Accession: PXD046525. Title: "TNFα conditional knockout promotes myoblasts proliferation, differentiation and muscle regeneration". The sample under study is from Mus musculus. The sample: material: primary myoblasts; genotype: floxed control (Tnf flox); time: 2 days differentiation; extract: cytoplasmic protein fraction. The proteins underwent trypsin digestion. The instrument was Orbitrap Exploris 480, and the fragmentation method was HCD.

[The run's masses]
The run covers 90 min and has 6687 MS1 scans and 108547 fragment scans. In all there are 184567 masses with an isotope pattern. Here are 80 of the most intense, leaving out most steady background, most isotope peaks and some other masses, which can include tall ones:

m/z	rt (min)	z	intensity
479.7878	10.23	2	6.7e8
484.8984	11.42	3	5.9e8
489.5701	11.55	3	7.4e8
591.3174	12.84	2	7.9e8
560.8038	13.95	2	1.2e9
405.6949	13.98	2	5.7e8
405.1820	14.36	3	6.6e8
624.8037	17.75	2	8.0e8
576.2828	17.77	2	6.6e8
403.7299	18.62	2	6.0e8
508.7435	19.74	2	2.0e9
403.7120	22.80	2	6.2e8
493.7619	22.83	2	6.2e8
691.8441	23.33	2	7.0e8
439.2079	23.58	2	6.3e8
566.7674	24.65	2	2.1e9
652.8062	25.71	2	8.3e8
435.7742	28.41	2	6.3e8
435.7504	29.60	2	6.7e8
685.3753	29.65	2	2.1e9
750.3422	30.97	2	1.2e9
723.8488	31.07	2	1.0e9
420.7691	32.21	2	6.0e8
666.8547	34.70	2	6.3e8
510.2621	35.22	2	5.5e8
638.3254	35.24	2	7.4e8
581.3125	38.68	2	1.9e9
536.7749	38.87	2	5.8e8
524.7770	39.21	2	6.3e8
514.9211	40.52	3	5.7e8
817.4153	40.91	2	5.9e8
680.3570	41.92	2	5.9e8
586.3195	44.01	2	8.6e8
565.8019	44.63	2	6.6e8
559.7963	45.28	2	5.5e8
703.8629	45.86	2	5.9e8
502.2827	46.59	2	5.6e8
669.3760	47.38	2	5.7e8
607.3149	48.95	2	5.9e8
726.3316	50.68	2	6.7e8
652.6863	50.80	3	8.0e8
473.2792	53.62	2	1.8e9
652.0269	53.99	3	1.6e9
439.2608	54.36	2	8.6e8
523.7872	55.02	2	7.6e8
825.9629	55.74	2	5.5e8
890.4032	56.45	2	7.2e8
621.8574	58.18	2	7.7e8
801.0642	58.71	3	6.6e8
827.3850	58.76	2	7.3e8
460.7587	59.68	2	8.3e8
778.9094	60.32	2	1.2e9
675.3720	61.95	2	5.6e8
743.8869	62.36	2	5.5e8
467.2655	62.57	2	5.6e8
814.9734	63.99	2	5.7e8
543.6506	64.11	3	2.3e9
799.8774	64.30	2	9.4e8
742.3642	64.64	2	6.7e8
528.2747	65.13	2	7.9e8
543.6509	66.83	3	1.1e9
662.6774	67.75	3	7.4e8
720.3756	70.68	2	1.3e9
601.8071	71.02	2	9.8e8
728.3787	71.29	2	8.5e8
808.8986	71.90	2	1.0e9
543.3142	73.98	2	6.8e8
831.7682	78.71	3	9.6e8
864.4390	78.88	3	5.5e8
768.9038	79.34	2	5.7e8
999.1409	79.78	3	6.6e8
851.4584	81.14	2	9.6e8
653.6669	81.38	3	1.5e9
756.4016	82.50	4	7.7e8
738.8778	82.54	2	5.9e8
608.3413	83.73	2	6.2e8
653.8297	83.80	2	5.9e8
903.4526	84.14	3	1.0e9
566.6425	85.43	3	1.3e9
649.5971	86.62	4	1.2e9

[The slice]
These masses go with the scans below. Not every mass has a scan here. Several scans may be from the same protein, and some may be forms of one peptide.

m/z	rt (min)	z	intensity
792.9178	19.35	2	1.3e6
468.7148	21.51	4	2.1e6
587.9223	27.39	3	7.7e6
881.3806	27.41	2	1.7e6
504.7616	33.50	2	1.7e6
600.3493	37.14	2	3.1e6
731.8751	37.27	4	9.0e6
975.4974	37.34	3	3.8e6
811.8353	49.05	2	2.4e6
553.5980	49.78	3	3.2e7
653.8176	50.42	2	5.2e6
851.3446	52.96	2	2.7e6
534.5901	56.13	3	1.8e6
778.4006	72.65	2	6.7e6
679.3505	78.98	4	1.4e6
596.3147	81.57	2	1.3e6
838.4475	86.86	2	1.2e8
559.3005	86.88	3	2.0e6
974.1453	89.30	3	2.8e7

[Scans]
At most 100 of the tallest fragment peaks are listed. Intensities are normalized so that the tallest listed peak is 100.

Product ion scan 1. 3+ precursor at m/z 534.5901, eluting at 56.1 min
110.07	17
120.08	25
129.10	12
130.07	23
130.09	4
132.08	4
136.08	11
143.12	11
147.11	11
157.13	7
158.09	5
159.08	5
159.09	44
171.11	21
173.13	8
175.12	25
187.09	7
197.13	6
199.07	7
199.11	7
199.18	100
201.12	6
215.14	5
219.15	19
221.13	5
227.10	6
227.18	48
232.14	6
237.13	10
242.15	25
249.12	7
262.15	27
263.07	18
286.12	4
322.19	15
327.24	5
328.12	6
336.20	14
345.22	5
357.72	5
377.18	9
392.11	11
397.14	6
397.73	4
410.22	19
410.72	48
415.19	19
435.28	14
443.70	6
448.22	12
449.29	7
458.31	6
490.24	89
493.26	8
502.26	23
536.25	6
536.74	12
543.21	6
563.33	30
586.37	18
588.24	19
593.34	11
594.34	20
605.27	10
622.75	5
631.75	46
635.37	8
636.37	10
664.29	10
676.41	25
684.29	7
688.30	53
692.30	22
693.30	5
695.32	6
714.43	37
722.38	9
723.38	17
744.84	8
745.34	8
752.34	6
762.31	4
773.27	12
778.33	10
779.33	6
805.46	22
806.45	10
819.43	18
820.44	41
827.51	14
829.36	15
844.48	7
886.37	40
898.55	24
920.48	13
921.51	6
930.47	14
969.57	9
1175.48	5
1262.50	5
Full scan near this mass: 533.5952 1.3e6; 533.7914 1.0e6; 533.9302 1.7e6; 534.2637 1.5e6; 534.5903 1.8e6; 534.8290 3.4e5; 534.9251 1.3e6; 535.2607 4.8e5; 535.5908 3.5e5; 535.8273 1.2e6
Suggested sequence: LLISCWGHSDPSMR, secure
From: 5'-3' exonuclease PLD3 (Pld3, O35405)
Peak annotations:
mz,ion
110.07,H immonium
158.09,y1-NH3
159.09,W immonium
175.12,y1
199.18,a2
227.18,b2
397.14,int GHSD
415.19,y7(2+)
443.70,y8(2+)
490.24,y4
536.74,y9(2+)
588.24,y10(2+)
605.27,y5
622.75,y11-H2O(2+)
631.75,y11(2+)
688.30,y12(2+)
692.30,y6
744.84,y13(2+)
745.34,y13(2+)+i
829.36,y7
1175.48,y10
1262.50,y11

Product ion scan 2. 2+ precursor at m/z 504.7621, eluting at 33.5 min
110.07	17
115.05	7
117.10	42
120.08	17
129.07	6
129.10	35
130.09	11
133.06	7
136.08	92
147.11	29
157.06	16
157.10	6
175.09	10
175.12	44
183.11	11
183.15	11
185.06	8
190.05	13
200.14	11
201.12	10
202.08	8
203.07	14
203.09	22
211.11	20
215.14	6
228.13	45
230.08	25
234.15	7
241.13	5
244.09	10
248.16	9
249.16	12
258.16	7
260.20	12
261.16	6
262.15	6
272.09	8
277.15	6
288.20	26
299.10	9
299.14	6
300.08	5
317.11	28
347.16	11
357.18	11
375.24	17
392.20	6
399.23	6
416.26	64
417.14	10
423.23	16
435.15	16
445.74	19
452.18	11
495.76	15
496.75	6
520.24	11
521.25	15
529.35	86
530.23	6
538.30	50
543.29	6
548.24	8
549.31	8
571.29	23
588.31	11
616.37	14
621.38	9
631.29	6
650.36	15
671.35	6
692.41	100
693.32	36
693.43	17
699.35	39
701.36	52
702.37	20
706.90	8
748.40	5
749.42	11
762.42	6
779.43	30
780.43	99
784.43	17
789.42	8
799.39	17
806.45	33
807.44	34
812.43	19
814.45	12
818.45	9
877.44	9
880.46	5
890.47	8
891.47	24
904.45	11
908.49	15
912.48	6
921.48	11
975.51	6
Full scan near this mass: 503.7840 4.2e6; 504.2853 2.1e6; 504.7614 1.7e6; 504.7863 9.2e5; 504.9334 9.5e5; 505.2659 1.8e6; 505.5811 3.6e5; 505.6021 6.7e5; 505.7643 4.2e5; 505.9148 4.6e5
Suggested sequence: SNDYIQIR, secure
From: Zinc finger protein 709 (Zfp709, Q8VC29)
Peak annotations:
mz,ion
136.08,Y immonium
175.12,y1
185.06,b2-NH3
202.08,b2
288.20,y2
299.10,b3-H2O
300.08,b3-NH3
317.11,b3
399.23,y3-NH3
416.26,y3
495.76,parent-H2O(2+)
520.24,int DYIQ
529.35,y4
692.41,y5
807.44,y6
904.45,y7-NH3
921.48,y7
Looks chimeric with: TRPSEQLYYLSR (3+, m/z 504.93): b2 258.16, y2 262.15, y3 375.24, y4 538.30, b5 571.29, b6 699.35, y5 701.36, b7 812.43, y6 814.45

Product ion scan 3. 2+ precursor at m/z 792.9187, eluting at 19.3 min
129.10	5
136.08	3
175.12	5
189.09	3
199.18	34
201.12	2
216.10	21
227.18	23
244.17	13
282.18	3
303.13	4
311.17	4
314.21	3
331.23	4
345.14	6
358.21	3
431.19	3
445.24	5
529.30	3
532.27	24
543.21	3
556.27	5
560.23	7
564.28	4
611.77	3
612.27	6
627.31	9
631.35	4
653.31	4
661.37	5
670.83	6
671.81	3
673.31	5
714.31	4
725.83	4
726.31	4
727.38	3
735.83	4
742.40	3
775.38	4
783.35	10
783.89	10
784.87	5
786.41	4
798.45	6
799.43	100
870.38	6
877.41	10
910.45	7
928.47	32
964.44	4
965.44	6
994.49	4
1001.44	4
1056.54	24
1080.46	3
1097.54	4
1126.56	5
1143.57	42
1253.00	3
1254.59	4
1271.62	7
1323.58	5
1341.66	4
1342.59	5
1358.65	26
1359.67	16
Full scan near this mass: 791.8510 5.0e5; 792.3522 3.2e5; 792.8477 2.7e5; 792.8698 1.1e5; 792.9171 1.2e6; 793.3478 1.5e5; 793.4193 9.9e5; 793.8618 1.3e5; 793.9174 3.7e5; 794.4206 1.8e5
Suggested sequence: ILSQSQEPAVSSNPK, secure
From: Protein GPR107 (Gpr107, Q8BUV8)
Peak annotations:
mz,ion
129.10,y1-H2O
199.18,a2
201.12,int LS
216.10,int SQ
227.18,b2
244.17,y2
303.13,int SQS
314.21,b3
345.14,int SQE
358.21,y3
431.19,int SQSQ
445.24,y4
529.30,b5
532.27,y5
556.27,int PAVSSN
627.31,y12-H2O(2+)
631.35,y6
670.83,y13-H2O(2+)
786.41,b7
799.43,y8
910.45,y9-H2O
928.47,y9
1056.54,y10
1143.57,y11
1254.59,y12-NH3
1271.62,y12
1341.66,b13
1358.65,y13

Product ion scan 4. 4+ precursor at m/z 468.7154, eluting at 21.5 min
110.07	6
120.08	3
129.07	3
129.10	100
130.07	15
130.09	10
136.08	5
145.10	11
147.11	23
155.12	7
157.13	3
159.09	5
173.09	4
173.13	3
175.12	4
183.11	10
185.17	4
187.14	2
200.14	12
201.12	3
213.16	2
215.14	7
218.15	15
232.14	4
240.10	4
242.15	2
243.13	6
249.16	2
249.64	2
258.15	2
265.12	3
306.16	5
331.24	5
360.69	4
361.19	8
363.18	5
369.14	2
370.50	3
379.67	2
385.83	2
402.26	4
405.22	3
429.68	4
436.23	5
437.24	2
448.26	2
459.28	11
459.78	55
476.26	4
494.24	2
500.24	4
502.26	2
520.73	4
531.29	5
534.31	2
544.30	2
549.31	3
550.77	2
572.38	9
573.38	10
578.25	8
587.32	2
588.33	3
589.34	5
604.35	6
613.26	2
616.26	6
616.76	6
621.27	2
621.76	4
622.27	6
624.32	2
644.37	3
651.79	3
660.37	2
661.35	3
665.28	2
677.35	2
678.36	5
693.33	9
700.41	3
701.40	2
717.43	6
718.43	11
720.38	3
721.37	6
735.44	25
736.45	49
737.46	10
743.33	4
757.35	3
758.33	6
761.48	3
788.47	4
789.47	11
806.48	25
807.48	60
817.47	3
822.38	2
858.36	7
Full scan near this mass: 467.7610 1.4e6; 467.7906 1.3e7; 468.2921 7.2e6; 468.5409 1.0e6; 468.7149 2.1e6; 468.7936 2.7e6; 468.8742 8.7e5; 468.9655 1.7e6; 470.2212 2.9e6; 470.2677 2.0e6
Suggested sequence: KVEWSSDT[Dehydrated]VDNEHMGR, outside chance
From: E3 ubiquitin-protein ligase PPP1R11 (Ppp1r11, A5A4Y9), if the peptide is right
Peak annotations:
mz,ion
110.07,H immonium
159.09,W immonium
175.12,y1
232.14,y2
363.18,y3
385.83,y10(3+)
429.68,y7(2+)
500.24,y4
520.73,y9(2+)
578.25,y10(2+)
613.26,y11-NH3(2+)
621.76,y11(2+)
665.28,y12(2+)
743.33,y6
758.33,y13(2+)
858.36,y7

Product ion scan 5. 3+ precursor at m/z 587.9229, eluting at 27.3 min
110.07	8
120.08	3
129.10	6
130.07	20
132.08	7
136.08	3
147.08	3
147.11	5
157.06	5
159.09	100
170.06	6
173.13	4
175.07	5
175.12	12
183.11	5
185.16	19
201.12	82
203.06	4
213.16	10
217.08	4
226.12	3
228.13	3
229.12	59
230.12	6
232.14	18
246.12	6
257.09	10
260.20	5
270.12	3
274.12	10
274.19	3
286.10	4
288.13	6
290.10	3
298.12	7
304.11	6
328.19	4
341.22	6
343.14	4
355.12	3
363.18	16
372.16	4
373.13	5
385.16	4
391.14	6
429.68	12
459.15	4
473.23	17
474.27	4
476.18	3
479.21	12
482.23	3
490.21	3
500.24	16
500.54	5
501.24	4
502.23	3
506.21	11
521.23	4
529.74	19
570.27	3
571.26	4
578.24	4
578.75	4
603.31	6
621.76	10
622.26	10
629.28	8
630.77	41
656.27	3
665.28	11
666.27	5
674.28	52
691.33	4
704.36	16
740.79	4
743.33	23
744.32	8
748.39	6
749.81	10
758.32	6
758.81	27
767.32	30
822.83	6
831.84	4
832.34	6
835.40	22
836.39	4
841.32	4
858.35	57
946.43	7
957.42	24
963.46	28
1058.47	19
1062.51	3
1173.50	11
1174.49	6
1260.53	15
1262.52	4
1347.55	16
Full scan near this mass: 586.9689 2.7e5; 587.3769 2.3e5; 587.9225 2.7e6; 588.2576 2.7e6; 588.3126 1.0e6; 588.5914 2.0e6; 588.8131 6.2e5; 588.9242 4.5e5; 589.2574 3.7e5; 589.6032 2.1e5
Suggested sequence: VEWSSDTVDNEHMGR, secure
From: E3 ubiquitin-protein ligase PPP1R11 (Ppp1r11, A5A4Y9)
Peak annotations:
mz,ion
110.07,H immonium
147.08,int SS-CO
157.06,int SS-H2O
159.09,W immonium
175.07,int SS
175.12,y1
201.12,a2
203.06,int SD
217.08,int DT
229.12,b2
232.14,y2
246.12,int WS-CO
274.12,int WS
286.10,int SDT-H2O
290.10,int SSD
304.11,int SDT
363.18,y3
372.16,y6(2+)
429.68,y7(2+)
476.18,int WSSD
479.21,y8(2+)
482.23,y4-H2O
500.24,y4
502.23,b4
521.23,y9-NH3(2+)
529.74,y9(2+)
621.76,y11-H2O(2+)
622.26,y11-NH3(2+)
629.28,y5
630.77,y11(2+)
665.28,y12-H2O(2+)
674.28,y12(2+)
743.33,y6
758.32,y13-H2O(2+)
758.81,y13-NH3(2+)
767.32,y13(2+)
822.83,y14-H2O(2+)
831.84,y14(2+)
832.34,y14(2+)+i
841.32,y7-NH3
858.35,y7
957.42,y8
1058.47,y9
1173.50,y10
1260.53,y11
1262.52,b11
1347.55,y12
Looks chimeric with: IVQMTEAEVR (2+, m/z 588.31): b2 213.16, y2 274.19, b3 341.22, y4 474.27, y6 704.36, y7 835.40, y8 963.46

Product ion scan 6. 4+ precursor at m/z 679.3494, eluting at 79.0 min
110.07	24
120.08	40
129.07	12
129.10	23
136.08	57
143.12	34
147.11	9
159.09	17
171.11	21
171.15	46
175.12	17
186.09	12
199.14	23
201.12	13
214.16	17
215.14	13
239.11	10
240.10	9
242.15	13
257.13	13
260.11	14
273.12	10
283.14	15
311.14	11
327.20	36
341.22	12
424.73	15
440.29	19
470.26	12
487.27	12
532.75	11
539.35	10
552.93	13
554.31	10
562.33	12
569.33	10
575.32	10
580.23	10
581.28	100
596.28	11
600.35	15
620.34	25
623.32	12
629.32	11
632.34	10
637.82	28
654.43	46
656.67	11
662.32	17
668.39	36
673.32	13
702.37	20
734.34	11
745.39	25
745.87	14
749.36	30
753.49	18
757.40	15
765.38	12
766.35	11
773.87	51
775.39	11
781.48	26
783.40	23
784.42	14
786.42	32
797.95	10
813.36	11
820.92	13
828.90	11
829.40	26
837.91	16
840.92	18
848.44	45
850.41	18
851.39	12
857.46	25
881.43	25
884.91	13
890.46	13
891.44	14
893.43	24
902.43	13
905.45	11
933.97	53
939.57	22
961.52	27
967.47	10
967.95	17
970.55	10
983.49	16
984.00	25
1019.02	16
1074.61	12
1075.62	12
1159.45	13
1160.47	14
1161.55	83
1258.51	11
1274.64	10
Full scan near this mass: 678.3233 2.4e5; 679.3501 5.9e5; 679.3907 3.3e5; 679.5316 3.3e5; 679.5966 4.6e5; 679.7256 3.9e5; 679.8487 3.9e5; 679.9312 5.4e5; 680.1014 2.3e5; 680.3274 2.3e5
Suggested sequence: VVQIVEIMQQGSQLPC[Carbamidomethyl]FHGSSTIR, secure
From: Phosphatidylinositol 4-kinase beta (Pi4kb, Q8BKC8)
Peak annotations:
mz,ion
110.07,H immonium
120.08,F immonium
171.15,a2
175.12,y1
199.14,b2
273.12,int QGS
327.20,b3
341.22,int VQI
440.29,b4
470.26,int QIVE
532.75,y9(2+)
539.35,b5
581.28,y10(2+)
620.34,y6
637.82,y11(2+)
668.39,b6
757.40,y7
773.87,y14(2+)
781.48,b7
828.90,y15-H2O(2+)
829.40,y15-NH3(2+)
837.91,y15(2+)
893.43,y16-NH3(2+)
1161.55,y10
1274.64,y11

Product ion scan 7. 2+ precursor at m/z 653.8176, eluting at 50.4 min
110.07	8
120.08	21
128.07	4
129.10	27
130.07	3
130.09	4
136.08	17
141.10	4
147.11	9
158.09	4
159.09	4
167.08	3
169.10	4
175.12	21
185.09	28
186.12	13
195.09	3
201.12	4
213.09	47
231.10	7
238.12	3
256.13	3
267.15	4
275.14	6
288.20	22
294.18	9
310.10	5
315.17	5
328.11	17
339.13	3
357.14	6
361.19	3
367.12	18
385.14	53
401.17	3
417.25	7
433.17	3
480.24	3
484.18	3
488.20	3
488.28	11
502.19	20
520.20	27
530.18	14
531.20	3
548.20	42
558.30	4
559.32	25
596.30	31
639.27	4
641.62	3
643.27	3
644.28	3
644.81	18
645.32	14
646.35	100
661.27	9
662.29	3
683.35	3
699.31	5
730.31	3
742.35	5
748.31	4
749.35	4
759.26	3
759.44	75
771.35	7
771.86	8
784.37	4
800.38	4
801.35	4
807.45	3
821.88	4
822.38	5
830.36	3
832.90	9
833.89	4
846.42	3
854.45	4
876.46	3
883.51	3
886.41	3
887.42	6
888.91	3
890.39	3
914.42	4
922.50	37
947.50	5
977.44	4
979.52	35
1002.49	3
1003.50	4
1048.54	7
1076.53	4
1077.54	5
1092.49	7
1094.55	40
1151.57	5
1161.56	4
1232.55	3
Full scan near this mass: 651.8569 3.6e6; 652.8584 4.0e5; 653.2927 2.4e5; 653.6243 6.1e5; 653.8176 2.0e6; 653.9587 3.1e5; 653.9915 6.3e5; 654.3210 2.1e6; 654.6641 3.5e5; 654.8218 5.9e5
Suggested sequence: unknown

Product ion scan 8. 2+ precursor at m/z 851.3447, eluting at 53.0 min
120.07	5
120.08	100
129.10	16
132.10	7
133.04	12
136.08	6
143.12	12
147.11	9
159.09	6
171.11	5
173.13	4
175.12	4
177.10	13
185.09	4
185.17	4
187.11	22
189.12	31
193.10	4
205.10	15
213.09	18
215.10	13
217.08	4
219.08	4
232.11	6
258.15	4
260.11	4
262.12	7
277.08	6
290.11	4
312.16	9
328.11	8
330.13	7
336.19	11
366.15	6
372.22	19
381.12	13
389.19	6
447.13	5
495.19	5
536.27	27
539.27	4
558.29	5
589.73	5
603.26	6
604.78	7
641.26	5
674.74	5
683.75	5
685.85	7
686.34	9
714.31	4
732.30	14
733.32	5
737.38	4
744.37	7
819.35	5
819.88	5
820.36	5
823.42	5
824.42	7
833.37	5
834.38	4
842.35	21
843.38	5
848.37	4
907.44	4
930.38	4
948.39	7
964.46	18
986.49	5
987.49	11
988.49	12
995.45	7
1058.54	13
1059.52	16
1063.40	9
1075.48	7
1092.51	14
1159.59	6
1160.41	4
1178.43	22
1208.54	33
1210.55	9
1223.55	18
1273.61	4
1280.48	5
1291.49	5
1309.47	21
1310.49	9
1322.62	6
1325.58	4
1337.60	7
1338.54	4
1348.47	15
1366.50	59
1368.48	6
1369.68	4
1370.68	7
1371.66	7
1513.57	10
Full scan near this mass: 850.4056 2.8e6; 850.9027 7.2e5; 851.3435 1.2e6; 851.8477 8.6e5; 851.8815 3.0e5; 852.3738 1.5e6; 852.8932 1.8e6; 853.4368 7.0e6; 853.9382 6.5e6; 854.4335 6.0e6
Suggested sequence: KEESEESEDDMGFGL, secure
From: Large ribosomal subunit protein P1 (Rplp1, P47955)
Peak annotations:
mz,ion
120.08,F immonium
132.10,y1
171.11,y2-H2O
189.12,y2
258.15,b2
262.12,int GFG
336.19,y3
447.13,int SEDD
603.26,b5
674.74,b12-H2O(2+)
683.75,b12(2+)
714.31,b6-H2O
732.30,b6
819.35,b7
820.36,b7+i
842.35,parent-H2O(2+)
930.38,b8-H2O
948.39,b8
1063.40,b9
1160.41,b10-H2O
1178.43,b10
1309.47,b11
1348.47,b12-H2O
1366.50,b12
1513.57,b13

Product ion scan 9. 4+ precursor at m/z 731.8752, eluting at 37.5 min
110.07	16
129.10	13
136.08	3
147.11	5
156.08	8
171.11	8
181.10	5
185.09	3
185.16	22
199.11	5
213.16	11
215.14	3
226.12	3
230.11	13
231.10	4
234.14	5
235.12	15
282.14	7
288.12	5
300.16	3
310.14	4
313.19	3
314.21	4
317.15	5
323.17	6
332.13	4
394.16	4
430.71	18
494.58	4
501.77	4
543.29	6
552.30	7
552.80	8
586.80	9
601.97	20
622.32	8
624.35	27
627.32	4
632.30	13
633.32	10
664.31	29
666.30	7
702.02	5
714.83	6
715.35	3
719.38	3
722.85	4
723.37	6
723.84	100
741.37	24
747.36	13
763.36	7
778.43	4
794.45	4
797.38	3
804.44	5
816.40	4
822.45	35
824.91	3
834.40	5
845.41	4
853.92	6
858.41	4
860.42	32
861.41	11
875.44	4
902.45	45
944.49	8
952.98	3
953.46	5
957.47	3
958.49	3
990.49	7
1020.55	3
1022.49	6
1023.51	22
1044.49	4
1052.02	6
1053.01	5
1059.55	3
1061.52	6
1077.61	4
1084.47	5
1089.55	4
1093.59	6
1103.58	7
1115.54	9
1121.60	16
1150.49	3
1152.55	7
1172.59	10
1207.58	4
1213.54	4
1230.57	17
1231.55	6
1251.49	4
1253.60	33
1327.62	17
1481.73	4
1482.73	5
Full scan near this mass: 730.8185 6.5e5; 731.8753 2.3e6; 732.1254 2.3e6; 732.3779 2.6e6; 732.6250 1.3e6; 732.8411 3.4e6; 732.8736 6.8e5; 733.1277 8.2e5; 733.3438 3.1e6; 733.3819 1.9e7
Suggested sequence: RPTTPAPTPTTPPQPPDPSKPPPGPMQH, probable
From: E3 ubiquitin-protein ligase PPP1R11 (Ppp1r11, A5A4Y9)
Peak annotations:
mz,ion
110.07,H immonium
156.08,y1
282.14,int PTT-H2O
300.16,int PTT
310.14,int PPD
313.19,int PSK
323.17,int PPQ
430.71,y8(2+)
494.58,y14(3+)
501.77,b10-H2O(2+)
552.30,b11-H2O(2+)
552.80,b11-H2O(2+)+i
586.80,y11(2+)
601.97,y17(3+)
622.32,int PTTPPQ
624.35,b6
632.30,int PPQPPD
666.30,y6
741.37,y14(2+)
763.36,y7
794.45,a8
804.44,b8-H2O
822.45,b8
845.41,y16-NH3(2+)
853.92,y16(2+)
902.45,y17(2+)
952.98,y18(2+)
1020.55,b10
1052.02,y20(2+)
1103.58,b11-H2O
1121.60,b11
1172.59,y11
1481.73,y14
1482.73,y14+i
Looks chimeric with: HPDASVNFSEFSK (2+, m/z 732.84): y1 147.11, y2 234.14, b2 235.12, y8 957.47, b10 1084.47, y10 1115.54, y11 1230.57, y12 1327.62

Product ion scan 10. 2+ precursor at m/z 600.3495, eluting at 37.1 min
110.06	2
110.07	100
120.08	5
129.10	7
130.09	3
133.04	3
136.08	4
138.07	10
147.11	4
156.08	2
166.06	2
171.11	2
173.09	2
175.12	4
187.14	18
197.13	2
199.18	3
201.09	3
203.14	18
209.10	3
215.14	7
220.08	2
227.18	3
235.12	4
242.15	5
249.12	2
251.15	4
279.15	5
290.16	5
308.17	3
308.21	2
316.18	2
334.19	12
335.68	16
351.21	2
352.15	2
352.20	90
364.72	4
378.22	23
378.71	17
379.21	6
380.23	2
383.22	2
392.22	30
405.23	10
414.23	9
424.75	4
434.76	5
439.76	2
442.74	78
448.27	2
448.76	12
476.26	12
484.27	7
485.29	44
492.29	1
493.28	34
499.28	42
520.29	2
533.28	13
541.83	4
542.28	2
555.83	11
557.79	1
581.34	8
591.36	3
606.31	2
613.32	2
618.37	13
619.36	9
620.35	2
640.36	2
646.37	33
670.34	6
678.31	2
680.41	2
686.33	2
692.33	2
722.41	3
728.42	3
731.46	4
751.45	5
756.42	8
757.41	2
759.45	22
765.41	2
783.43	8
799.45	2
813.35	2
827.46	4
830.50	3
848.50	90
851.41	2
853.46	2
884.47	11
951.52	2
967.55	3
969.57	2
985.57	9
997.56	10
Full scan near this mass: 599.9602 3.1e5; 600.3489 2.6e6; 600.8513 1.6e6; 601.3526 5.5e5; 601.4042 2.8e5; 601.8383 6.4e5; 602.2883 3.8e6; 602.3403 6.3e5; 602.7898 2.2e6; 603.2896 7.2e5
Suggested sequence: no peptide assigned

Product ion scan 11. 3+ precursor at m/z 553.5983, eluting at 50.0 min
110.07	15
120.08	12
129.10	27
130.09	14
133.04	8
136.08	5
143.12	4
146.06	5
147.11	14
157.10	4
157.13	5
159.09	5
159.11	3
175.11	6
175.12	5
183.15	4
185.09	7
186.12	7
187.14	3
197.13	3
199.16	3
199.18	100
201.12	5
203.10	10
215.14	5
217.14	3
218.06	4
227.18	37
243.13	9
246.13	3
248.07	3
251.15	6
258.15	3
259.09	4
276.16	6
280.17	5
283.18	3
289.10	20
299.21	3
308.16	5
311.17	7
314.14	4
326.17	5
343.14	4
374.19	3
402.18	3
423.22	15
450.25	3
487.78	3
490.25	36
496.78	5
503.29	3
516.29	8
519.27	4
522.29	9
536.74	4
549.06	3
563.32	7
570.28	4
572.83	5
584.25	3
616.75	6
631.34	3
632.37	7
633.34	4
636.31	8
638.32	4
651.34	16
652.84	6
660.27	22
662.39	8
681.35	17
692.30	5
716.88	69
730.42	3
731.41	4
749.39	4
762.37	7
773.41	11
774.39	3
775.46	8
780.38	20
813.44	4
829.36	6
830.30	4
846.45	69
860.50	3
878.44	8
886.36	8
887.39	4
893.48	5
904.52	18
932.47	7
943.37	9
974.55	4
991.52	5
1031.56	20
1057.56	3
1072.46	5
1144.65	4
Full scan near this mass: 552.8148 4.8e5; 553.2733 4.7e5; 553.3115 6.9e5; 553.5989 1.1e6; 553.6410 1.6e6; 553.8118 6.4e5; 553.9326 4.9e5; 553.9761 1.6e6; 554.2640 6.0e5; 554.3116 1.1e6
Against scan 1, this peptide measures about 57.02 Da heavier. Shared peaks include that scan's b2, y1, y4, y6, y7 and y9(2+). Shifted by that mass, divided by the ion's charge: that scan's y10(2+) to 616.75, y11(2+) to 660.27.
Suggested sequence: LLISC[Carbamidomethyl]WGHSDPSMR, secure
From: 5'-3' exonuclease PLD3 (Pld3, O35405)
Peak annotations:
mz,ion
110.07,H immonium
133.04,C(cam) immonium
159.09,W immonium
175.12,y1
199.18,a2
227.18,b2
490.25,y4
536.74,y9(2+)
616.75,y10(2+)
660.27,y11(2+)
692.30,y6
773.41,b6
829.36,y7
1072.46,y9
Looks chimeric with: LIAGC[Carbamidomethyl]IGKPLGEQFR (3+, m/z 553.64): y3 450.25, y5 636.31, y7 846.45, y8 974.55, y9 1031.56, y10 1144.65

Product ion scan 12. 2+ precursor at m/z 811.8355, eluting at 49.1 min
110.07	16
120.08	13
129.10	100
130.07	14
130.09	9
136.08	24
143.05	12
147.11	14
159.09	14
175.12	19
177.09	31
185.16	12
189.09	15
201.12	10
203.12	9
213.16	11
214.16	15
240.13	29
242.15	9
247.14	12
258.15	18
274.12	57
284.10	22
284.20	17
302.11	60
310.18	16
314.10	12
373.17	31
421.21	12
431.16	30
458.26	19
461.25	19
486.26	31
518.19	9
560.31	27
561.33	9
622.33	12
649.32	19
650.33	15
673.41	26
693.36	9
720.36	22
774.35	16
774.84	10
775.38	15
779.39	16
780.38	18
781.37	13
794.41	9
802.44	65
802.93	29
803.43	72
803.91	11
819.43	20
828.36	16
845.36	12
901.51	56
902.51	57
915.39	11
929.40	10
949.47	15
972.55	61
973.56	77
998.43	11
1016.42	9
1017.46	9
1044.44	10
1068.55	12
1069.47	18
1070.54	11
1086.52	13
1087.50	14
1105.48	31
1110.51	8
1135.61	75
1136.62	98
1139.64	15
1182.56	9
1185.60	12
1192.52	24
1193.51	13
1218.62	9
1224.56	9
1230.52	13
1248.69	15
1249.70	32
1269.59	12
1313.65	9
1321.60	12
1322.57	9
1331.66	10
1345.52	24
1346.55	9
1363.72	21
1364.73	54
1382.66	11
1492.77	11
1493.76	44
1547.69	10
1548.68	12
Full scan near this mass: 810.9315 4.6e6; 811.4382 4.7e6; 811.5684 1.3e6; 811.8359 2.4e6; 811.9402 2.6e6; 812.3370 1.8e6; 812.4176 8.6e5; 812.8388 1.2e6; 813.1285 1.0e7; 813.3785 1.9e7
Suggested sequence: DWESPYSHDLDTSA, favoured
From: 5'-3' exonuclease PLD3 (Pld3, O35405), if the peptide is right
Peak annotations:
mz,ion
110.07,H immonium
136.08,Y immonium
159.09,W immonium
177.09,y2
274.12,a2
284.10,b2-H2O
302.11,b2
431.16,b3
518.19,b4
845.36,y8
1105.48,y10
1192.52,y11
1230.52,b10
1345.52,b11

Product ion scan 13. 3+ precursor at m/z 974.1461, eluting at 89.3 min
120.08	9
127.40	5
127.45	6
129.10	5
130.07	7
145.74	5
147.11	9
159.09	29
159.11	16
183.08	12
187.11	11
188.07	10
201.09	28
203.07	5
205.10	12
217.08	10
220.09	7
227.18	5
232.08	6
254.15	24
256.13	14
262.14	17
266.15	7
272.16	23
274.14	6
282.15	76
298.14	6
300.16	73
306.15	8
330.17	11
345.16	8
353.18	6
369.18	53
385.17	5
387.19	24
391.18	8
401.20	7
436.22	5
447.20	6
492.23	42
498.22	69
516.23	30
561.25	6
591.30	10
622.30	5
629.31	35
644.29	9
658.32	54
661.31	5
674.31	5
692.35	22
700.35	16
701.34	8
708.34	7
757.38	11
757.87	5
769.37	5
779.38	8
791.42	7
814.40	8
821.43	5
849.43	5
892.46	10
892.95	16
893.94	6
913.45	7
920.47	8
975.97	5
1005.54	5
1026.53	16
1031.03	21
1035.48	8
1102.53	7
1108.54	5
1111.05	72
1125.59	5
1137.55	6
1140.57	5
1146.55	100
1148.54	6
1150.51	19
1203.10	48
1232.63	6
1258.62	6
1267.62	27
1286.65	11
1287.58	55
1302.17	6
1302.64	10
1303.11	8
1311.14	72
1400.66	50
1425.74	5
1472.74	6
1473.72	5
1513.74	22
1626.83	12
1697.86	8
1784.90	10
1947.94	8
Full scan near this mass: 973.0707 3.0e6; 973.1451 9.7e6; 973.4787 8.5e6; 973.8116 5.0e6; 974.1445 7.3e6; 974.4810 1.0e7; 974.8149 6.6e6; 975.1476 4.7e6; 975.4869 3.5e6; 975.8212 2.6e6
Suggested sequence: [Acetyl]-ASVSELAC[Carbamidomethyl]IYSALILHDDEVTVTEDK, secure
From: Large ribosomal subunit protein P1 (Rplp1, P47955)
Peak annotations:
mz,ion
129.10,y1-H2O
147.11,y1
159.11,int SV-CO
183.08,b2-H2O
187.11,int SV
201.09,b2
217.08,int SE
227.18,int LI
232.08,int AC[Carbamidomethyl]
256.13,int SVS-H2O
262.14,y2
272.16,a3
274.14,int SVS
282.15,b3-H2O
300.16,b3
330.17,int SEL
345.16,int LAC[Carbamidomethyl]
369.18,b4-H2O
387.19,b4
391.18,y3
401.20,int SELA
492.23,y4
498.22,b5-H2O
516.23,b5
591.30,y5
629.31,b6
644.29,y11(2+)
692.35,y6
700.35,b7
757.38,y13(2+)
791.42,y7
849.43,y15(2+)
892.95,y16(2+)
920.47,y8
1031.03,y18(2+)
1035.48,y9
1102.53,y19-NH3(2+)
1111.05,y19(2+)
1137.55,y20-H2O(2+)
1146.55,y20(2+)
1150.51,y10
1203.10,y21(2+)
1258.62,y22-H2O(2+)
1267.62,y22(2+)
1287.58,y11
1302.64,y23-NH3(2+)
1311.14,y23(2+)
1400.66,y12
1513.74,y13
1626.83,y14
1697.86,y15
1784.90,y16
1947.94,y17

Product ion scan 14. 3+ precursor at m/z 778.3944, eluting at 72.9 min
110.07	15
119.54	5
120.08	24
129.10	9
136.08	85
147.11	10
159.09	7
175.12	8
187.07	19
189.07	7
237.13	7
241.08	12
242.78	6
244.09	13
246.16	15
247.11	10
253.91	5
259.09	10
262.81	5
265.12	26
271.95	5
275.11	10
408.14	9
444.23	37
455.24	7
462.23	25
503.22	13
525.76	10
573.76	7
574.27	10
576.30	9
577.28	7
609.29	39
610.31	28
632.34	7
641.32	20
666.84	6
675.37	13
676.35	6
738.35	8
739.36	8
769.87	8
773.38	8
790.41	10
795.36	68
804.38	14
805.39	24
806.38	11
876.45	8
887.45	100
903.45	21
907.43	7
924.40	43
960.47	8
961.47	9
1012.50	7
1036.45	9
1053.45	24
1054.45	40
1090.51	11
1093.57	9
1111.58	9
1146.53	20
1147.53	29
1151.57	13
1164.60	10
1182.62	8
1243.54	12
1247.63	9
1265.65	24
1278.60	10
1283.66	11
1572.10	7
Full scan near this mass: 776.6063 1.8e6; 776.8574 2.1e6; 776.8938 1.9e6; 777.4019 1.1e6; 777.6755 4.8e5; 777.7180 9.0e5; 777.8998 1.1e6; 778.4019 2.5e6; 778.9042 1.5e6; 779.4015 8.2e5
Suggested sequence: EYDLIVHQLATYPDVNN[Deamidated]SIK, uncertain or EYDLIVHQLATYPDVN[Deamidated]NSIK, outside chance
The site of the modification is ambiguous.
From: Vacuolar protein sorting-associated protein 26A (Vps26a, P40336)
Peak annotations under the best match:
mz,ion
110.07,H immonium
129.10,y1-H2O
136.08,Y immonium
147.11,y1
265.12,a2
275.11,b2-H2O
408.14,b3
444.23,y8(2+)
503.22,b4-H2O
525.76,y9(2+)
576.30,y5
675.37,y6
773.38,y7-NH3
790.41,y7
887.45,y8
1012.50,y18-NH3(2+)
1093.57,b9-H2O
1111.58,b9
1151.57,y10
1164.60,b10-H2O
1182.62,b10
1265.65,b11-H2O
1283.66,b11

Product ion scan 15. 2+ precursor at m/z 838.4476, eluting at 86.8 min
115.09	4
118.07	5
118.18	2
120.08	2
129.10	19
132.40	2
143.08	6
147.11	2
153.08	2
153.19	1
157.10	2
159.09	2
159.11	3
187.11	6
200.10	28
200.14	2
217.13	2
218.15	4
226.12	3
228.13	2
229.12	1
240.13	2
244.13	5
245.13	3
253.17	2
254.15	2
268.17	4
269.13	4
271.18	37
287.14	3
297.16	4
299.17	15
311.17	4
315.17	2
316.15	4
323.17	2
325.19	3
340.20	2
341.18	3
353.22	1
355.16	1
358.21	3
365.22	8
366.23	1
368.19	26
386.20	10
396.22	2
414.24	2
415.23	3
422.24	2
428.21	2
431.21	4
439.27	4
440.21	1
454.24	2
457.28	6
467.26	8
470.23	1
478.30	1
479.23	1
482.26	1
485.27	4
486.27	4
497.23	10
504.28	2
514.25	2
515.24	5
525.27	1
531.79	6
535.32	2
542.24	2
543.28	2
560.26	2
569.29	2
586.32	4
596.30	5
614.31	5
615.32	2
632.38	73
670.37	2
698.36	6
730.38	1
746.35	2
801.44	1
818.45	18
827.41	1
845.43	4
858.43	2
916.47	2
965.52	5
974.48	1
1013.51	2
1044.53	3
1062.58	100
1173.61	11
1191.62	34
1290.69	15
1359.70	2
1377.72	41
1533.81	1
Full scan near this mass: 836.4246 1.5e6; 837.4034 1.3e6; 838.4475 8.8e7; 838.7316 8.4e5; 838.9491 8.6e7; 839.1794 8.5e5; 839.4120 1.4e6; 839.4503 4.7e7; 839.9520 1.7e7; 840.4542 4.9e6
Suggested sequence: AAGVSVEPFWPGLFAK, secure
From: Large ribosomal subunit protein P1 (Rplp1, P47955)
Peak annotations:
mz,ion
115.09,a2
120.08,F immonium
129.10,y1-H2O
143.08,b2
147.11,y1
157.10,int GV
159.09,W immonium
159.11,int VS-CO
187.11,int VS
200.10,b3
200.14,y2-H2O
217.13,int PF-CO
218.15,y2
226.12,int GVS-H2O
228.13,int AGV
229.12,int VE
244.13,int GVS
245.13,int PF
268.17,int PGL
271.18,a4
299.17,b4
315.17,int AGVS
316.15,int SVE
358.21,a5
365.22,y3
368.19,b5-H2O
386.20,b5
431.21,int PFW
457.28,a6
467.26,b6-H2O
478.30,y4
485.27,b6
486.27,int PGLFA
531.79,y9(2+)
535.32,y5
632.38,y6
698.36,int PFWPGL
730.38,y13-NH3(2+)
801.44,y7-NH3
818.45,y7
858.43,b9
965.52,y8
1062.58,y9
1173.61,y10-H2O
1191.62,y10
1290.69,y11
1377.72,y12
1533.81,y14

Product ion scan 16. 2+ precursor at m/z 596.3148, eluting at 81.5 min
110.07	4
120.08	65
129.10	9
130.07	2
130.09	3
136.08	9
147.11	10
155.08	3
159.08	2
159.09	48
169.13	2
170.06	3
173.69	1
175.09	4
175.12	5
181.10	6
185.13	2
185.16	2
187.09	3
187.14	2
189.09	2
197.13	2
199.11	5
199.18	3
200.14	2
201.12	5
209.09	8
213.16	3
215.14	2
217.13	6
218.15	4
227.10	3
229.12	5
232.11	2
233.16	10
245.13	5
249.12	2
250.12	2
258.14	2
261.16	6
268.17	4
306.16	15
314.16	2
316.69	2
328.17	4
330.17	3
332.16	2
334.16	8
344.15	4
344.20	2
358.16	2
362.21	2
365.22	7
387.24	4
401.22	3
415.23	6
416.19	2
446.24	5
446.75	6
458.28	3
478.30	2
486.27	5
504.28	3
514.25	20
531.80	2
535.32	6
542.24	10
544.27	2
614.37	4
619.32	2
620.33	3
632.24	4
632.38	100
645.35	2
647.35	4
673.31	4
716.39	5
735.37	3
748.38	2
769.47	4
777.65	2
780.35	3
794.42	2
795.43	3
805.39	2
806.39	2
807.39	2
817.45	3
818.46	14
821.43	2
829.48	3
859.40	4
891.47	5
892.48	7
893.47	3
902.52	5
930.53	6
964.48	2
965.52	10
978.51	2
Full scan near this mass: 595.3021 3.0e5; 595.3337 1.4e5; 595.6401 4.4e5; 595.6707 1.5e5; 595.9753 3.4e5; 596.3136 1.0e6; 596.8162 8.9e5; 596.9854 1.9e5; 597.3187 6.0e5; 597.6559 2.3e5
Relative to scan 15, the neutral mass is about 484.27 Da lighter. Shared peaks include that scan's y2, y3, y4, y5, y6, y7, y8 and y9(2+).
Suggested sequence: EPFWPGLFAK, secure
From: Large ribosomal subunit protein P1 (Rplp1, P47955)
Peak annotations:
mz,ion
120.08,F immonium
129.10,y1-H2O
130.09,y1-NH3
147.11,y1
155.08,int PG
159.09,W immonium
199.11,a2
200.14,y2-H2O
201.12,y2-NH3
209.09,b2-H2O
217.13,int PF-CO
218.15,y2
227.10,b2
233.16,int LF-CO
245.13,int PF
261.16,int LF
268.17,y5(2+)
306.16,int FW-CO
316.69,y6(2+)
334.16,int FW
365.22,y3
401.22,y7-NH3(2+)
415.23,int PGLF
478.30,y4
486.27,int PGLFA
531.80,y9(2+)
535.32,y5
542.24,b4-H2O
632.38,y6
818.46,y7
965.52,y8

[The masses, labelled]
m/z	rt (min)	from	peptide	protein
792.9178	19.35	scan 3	ILSQSQEPAVSSNPK	Gpr107
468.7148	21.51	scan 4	KVEWSSDT[Dehydrated]VDNEHMGR (only a guess)	Ppp1r11, if the peptide is right
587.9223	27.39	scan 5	VEWSSDTVDNEHMGR	Ppp1r11
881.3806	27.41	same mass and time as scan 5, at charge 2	VEWSSDTVDNEHMGR	Ppp1r11
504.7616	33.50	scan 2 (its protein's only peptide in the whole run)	SNDYIQIR	Zfp709 (rests on one peptide)
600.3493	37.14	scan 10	unlabelled	-
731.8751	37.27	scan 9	RPTTPAPTPTTPPQPPDPSKPPPGPMQH	Ppp1r11
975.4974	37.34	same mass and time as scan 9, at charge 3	RPTTPAPTPTTPPQPPDPSKPPPGPMQH	Ppp1r11
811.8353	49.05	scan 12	DWESPYSHDLDTSA (uncertain)	Pld3, if the peptide is right
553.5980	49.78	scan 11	LLISC[Carbamidomethyl]WGHSDPSMR	Pld3
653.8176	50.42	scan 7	unlabelled	-
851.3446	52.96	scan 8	KEESEESEDDMGFGL	Rplp1
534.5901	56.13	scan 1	LLISCWGHSDPSMR	Pld3
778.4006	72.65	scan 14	EYDLIVHQLATYPDVNN[Deamidated]SIK (site uncertain)	Vps26a
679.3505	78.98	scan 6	VVQIVEIMQQGSQLPC[Carbamidomethyl]FHGSSTIR	Pi4kb
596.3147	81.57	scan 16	EPFWPGLFAK	Rplp1
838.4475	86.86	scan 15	AAGVSVEPFWPGLFAK	Rplp1
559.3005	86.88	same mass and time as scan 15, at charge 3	AAGVSVEPFWPGLFAK	Rplp1
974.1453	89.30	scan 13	[Acetyl]-ASVSELAC[Carbamidomethyl]IYSALILHDDEVTVTEDK	Rplp1

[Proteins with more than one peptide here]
- Scans 5 and 9: 2 peptides of E3 ubiquitin-protein ligase PPP1R11 (Ppp1r11, A5A4Y9). These scans cover residues 46-60 and 104-131 of its 131 residues. Scan 4 may belong here too.
- Scans 8, 13, 15 and 16: 4 peptides of Large ribosomal subunit protein P1 (Rplp1, P47955). These scans cover residues 2-27, 34-49 and 98-112 of its 114 residues.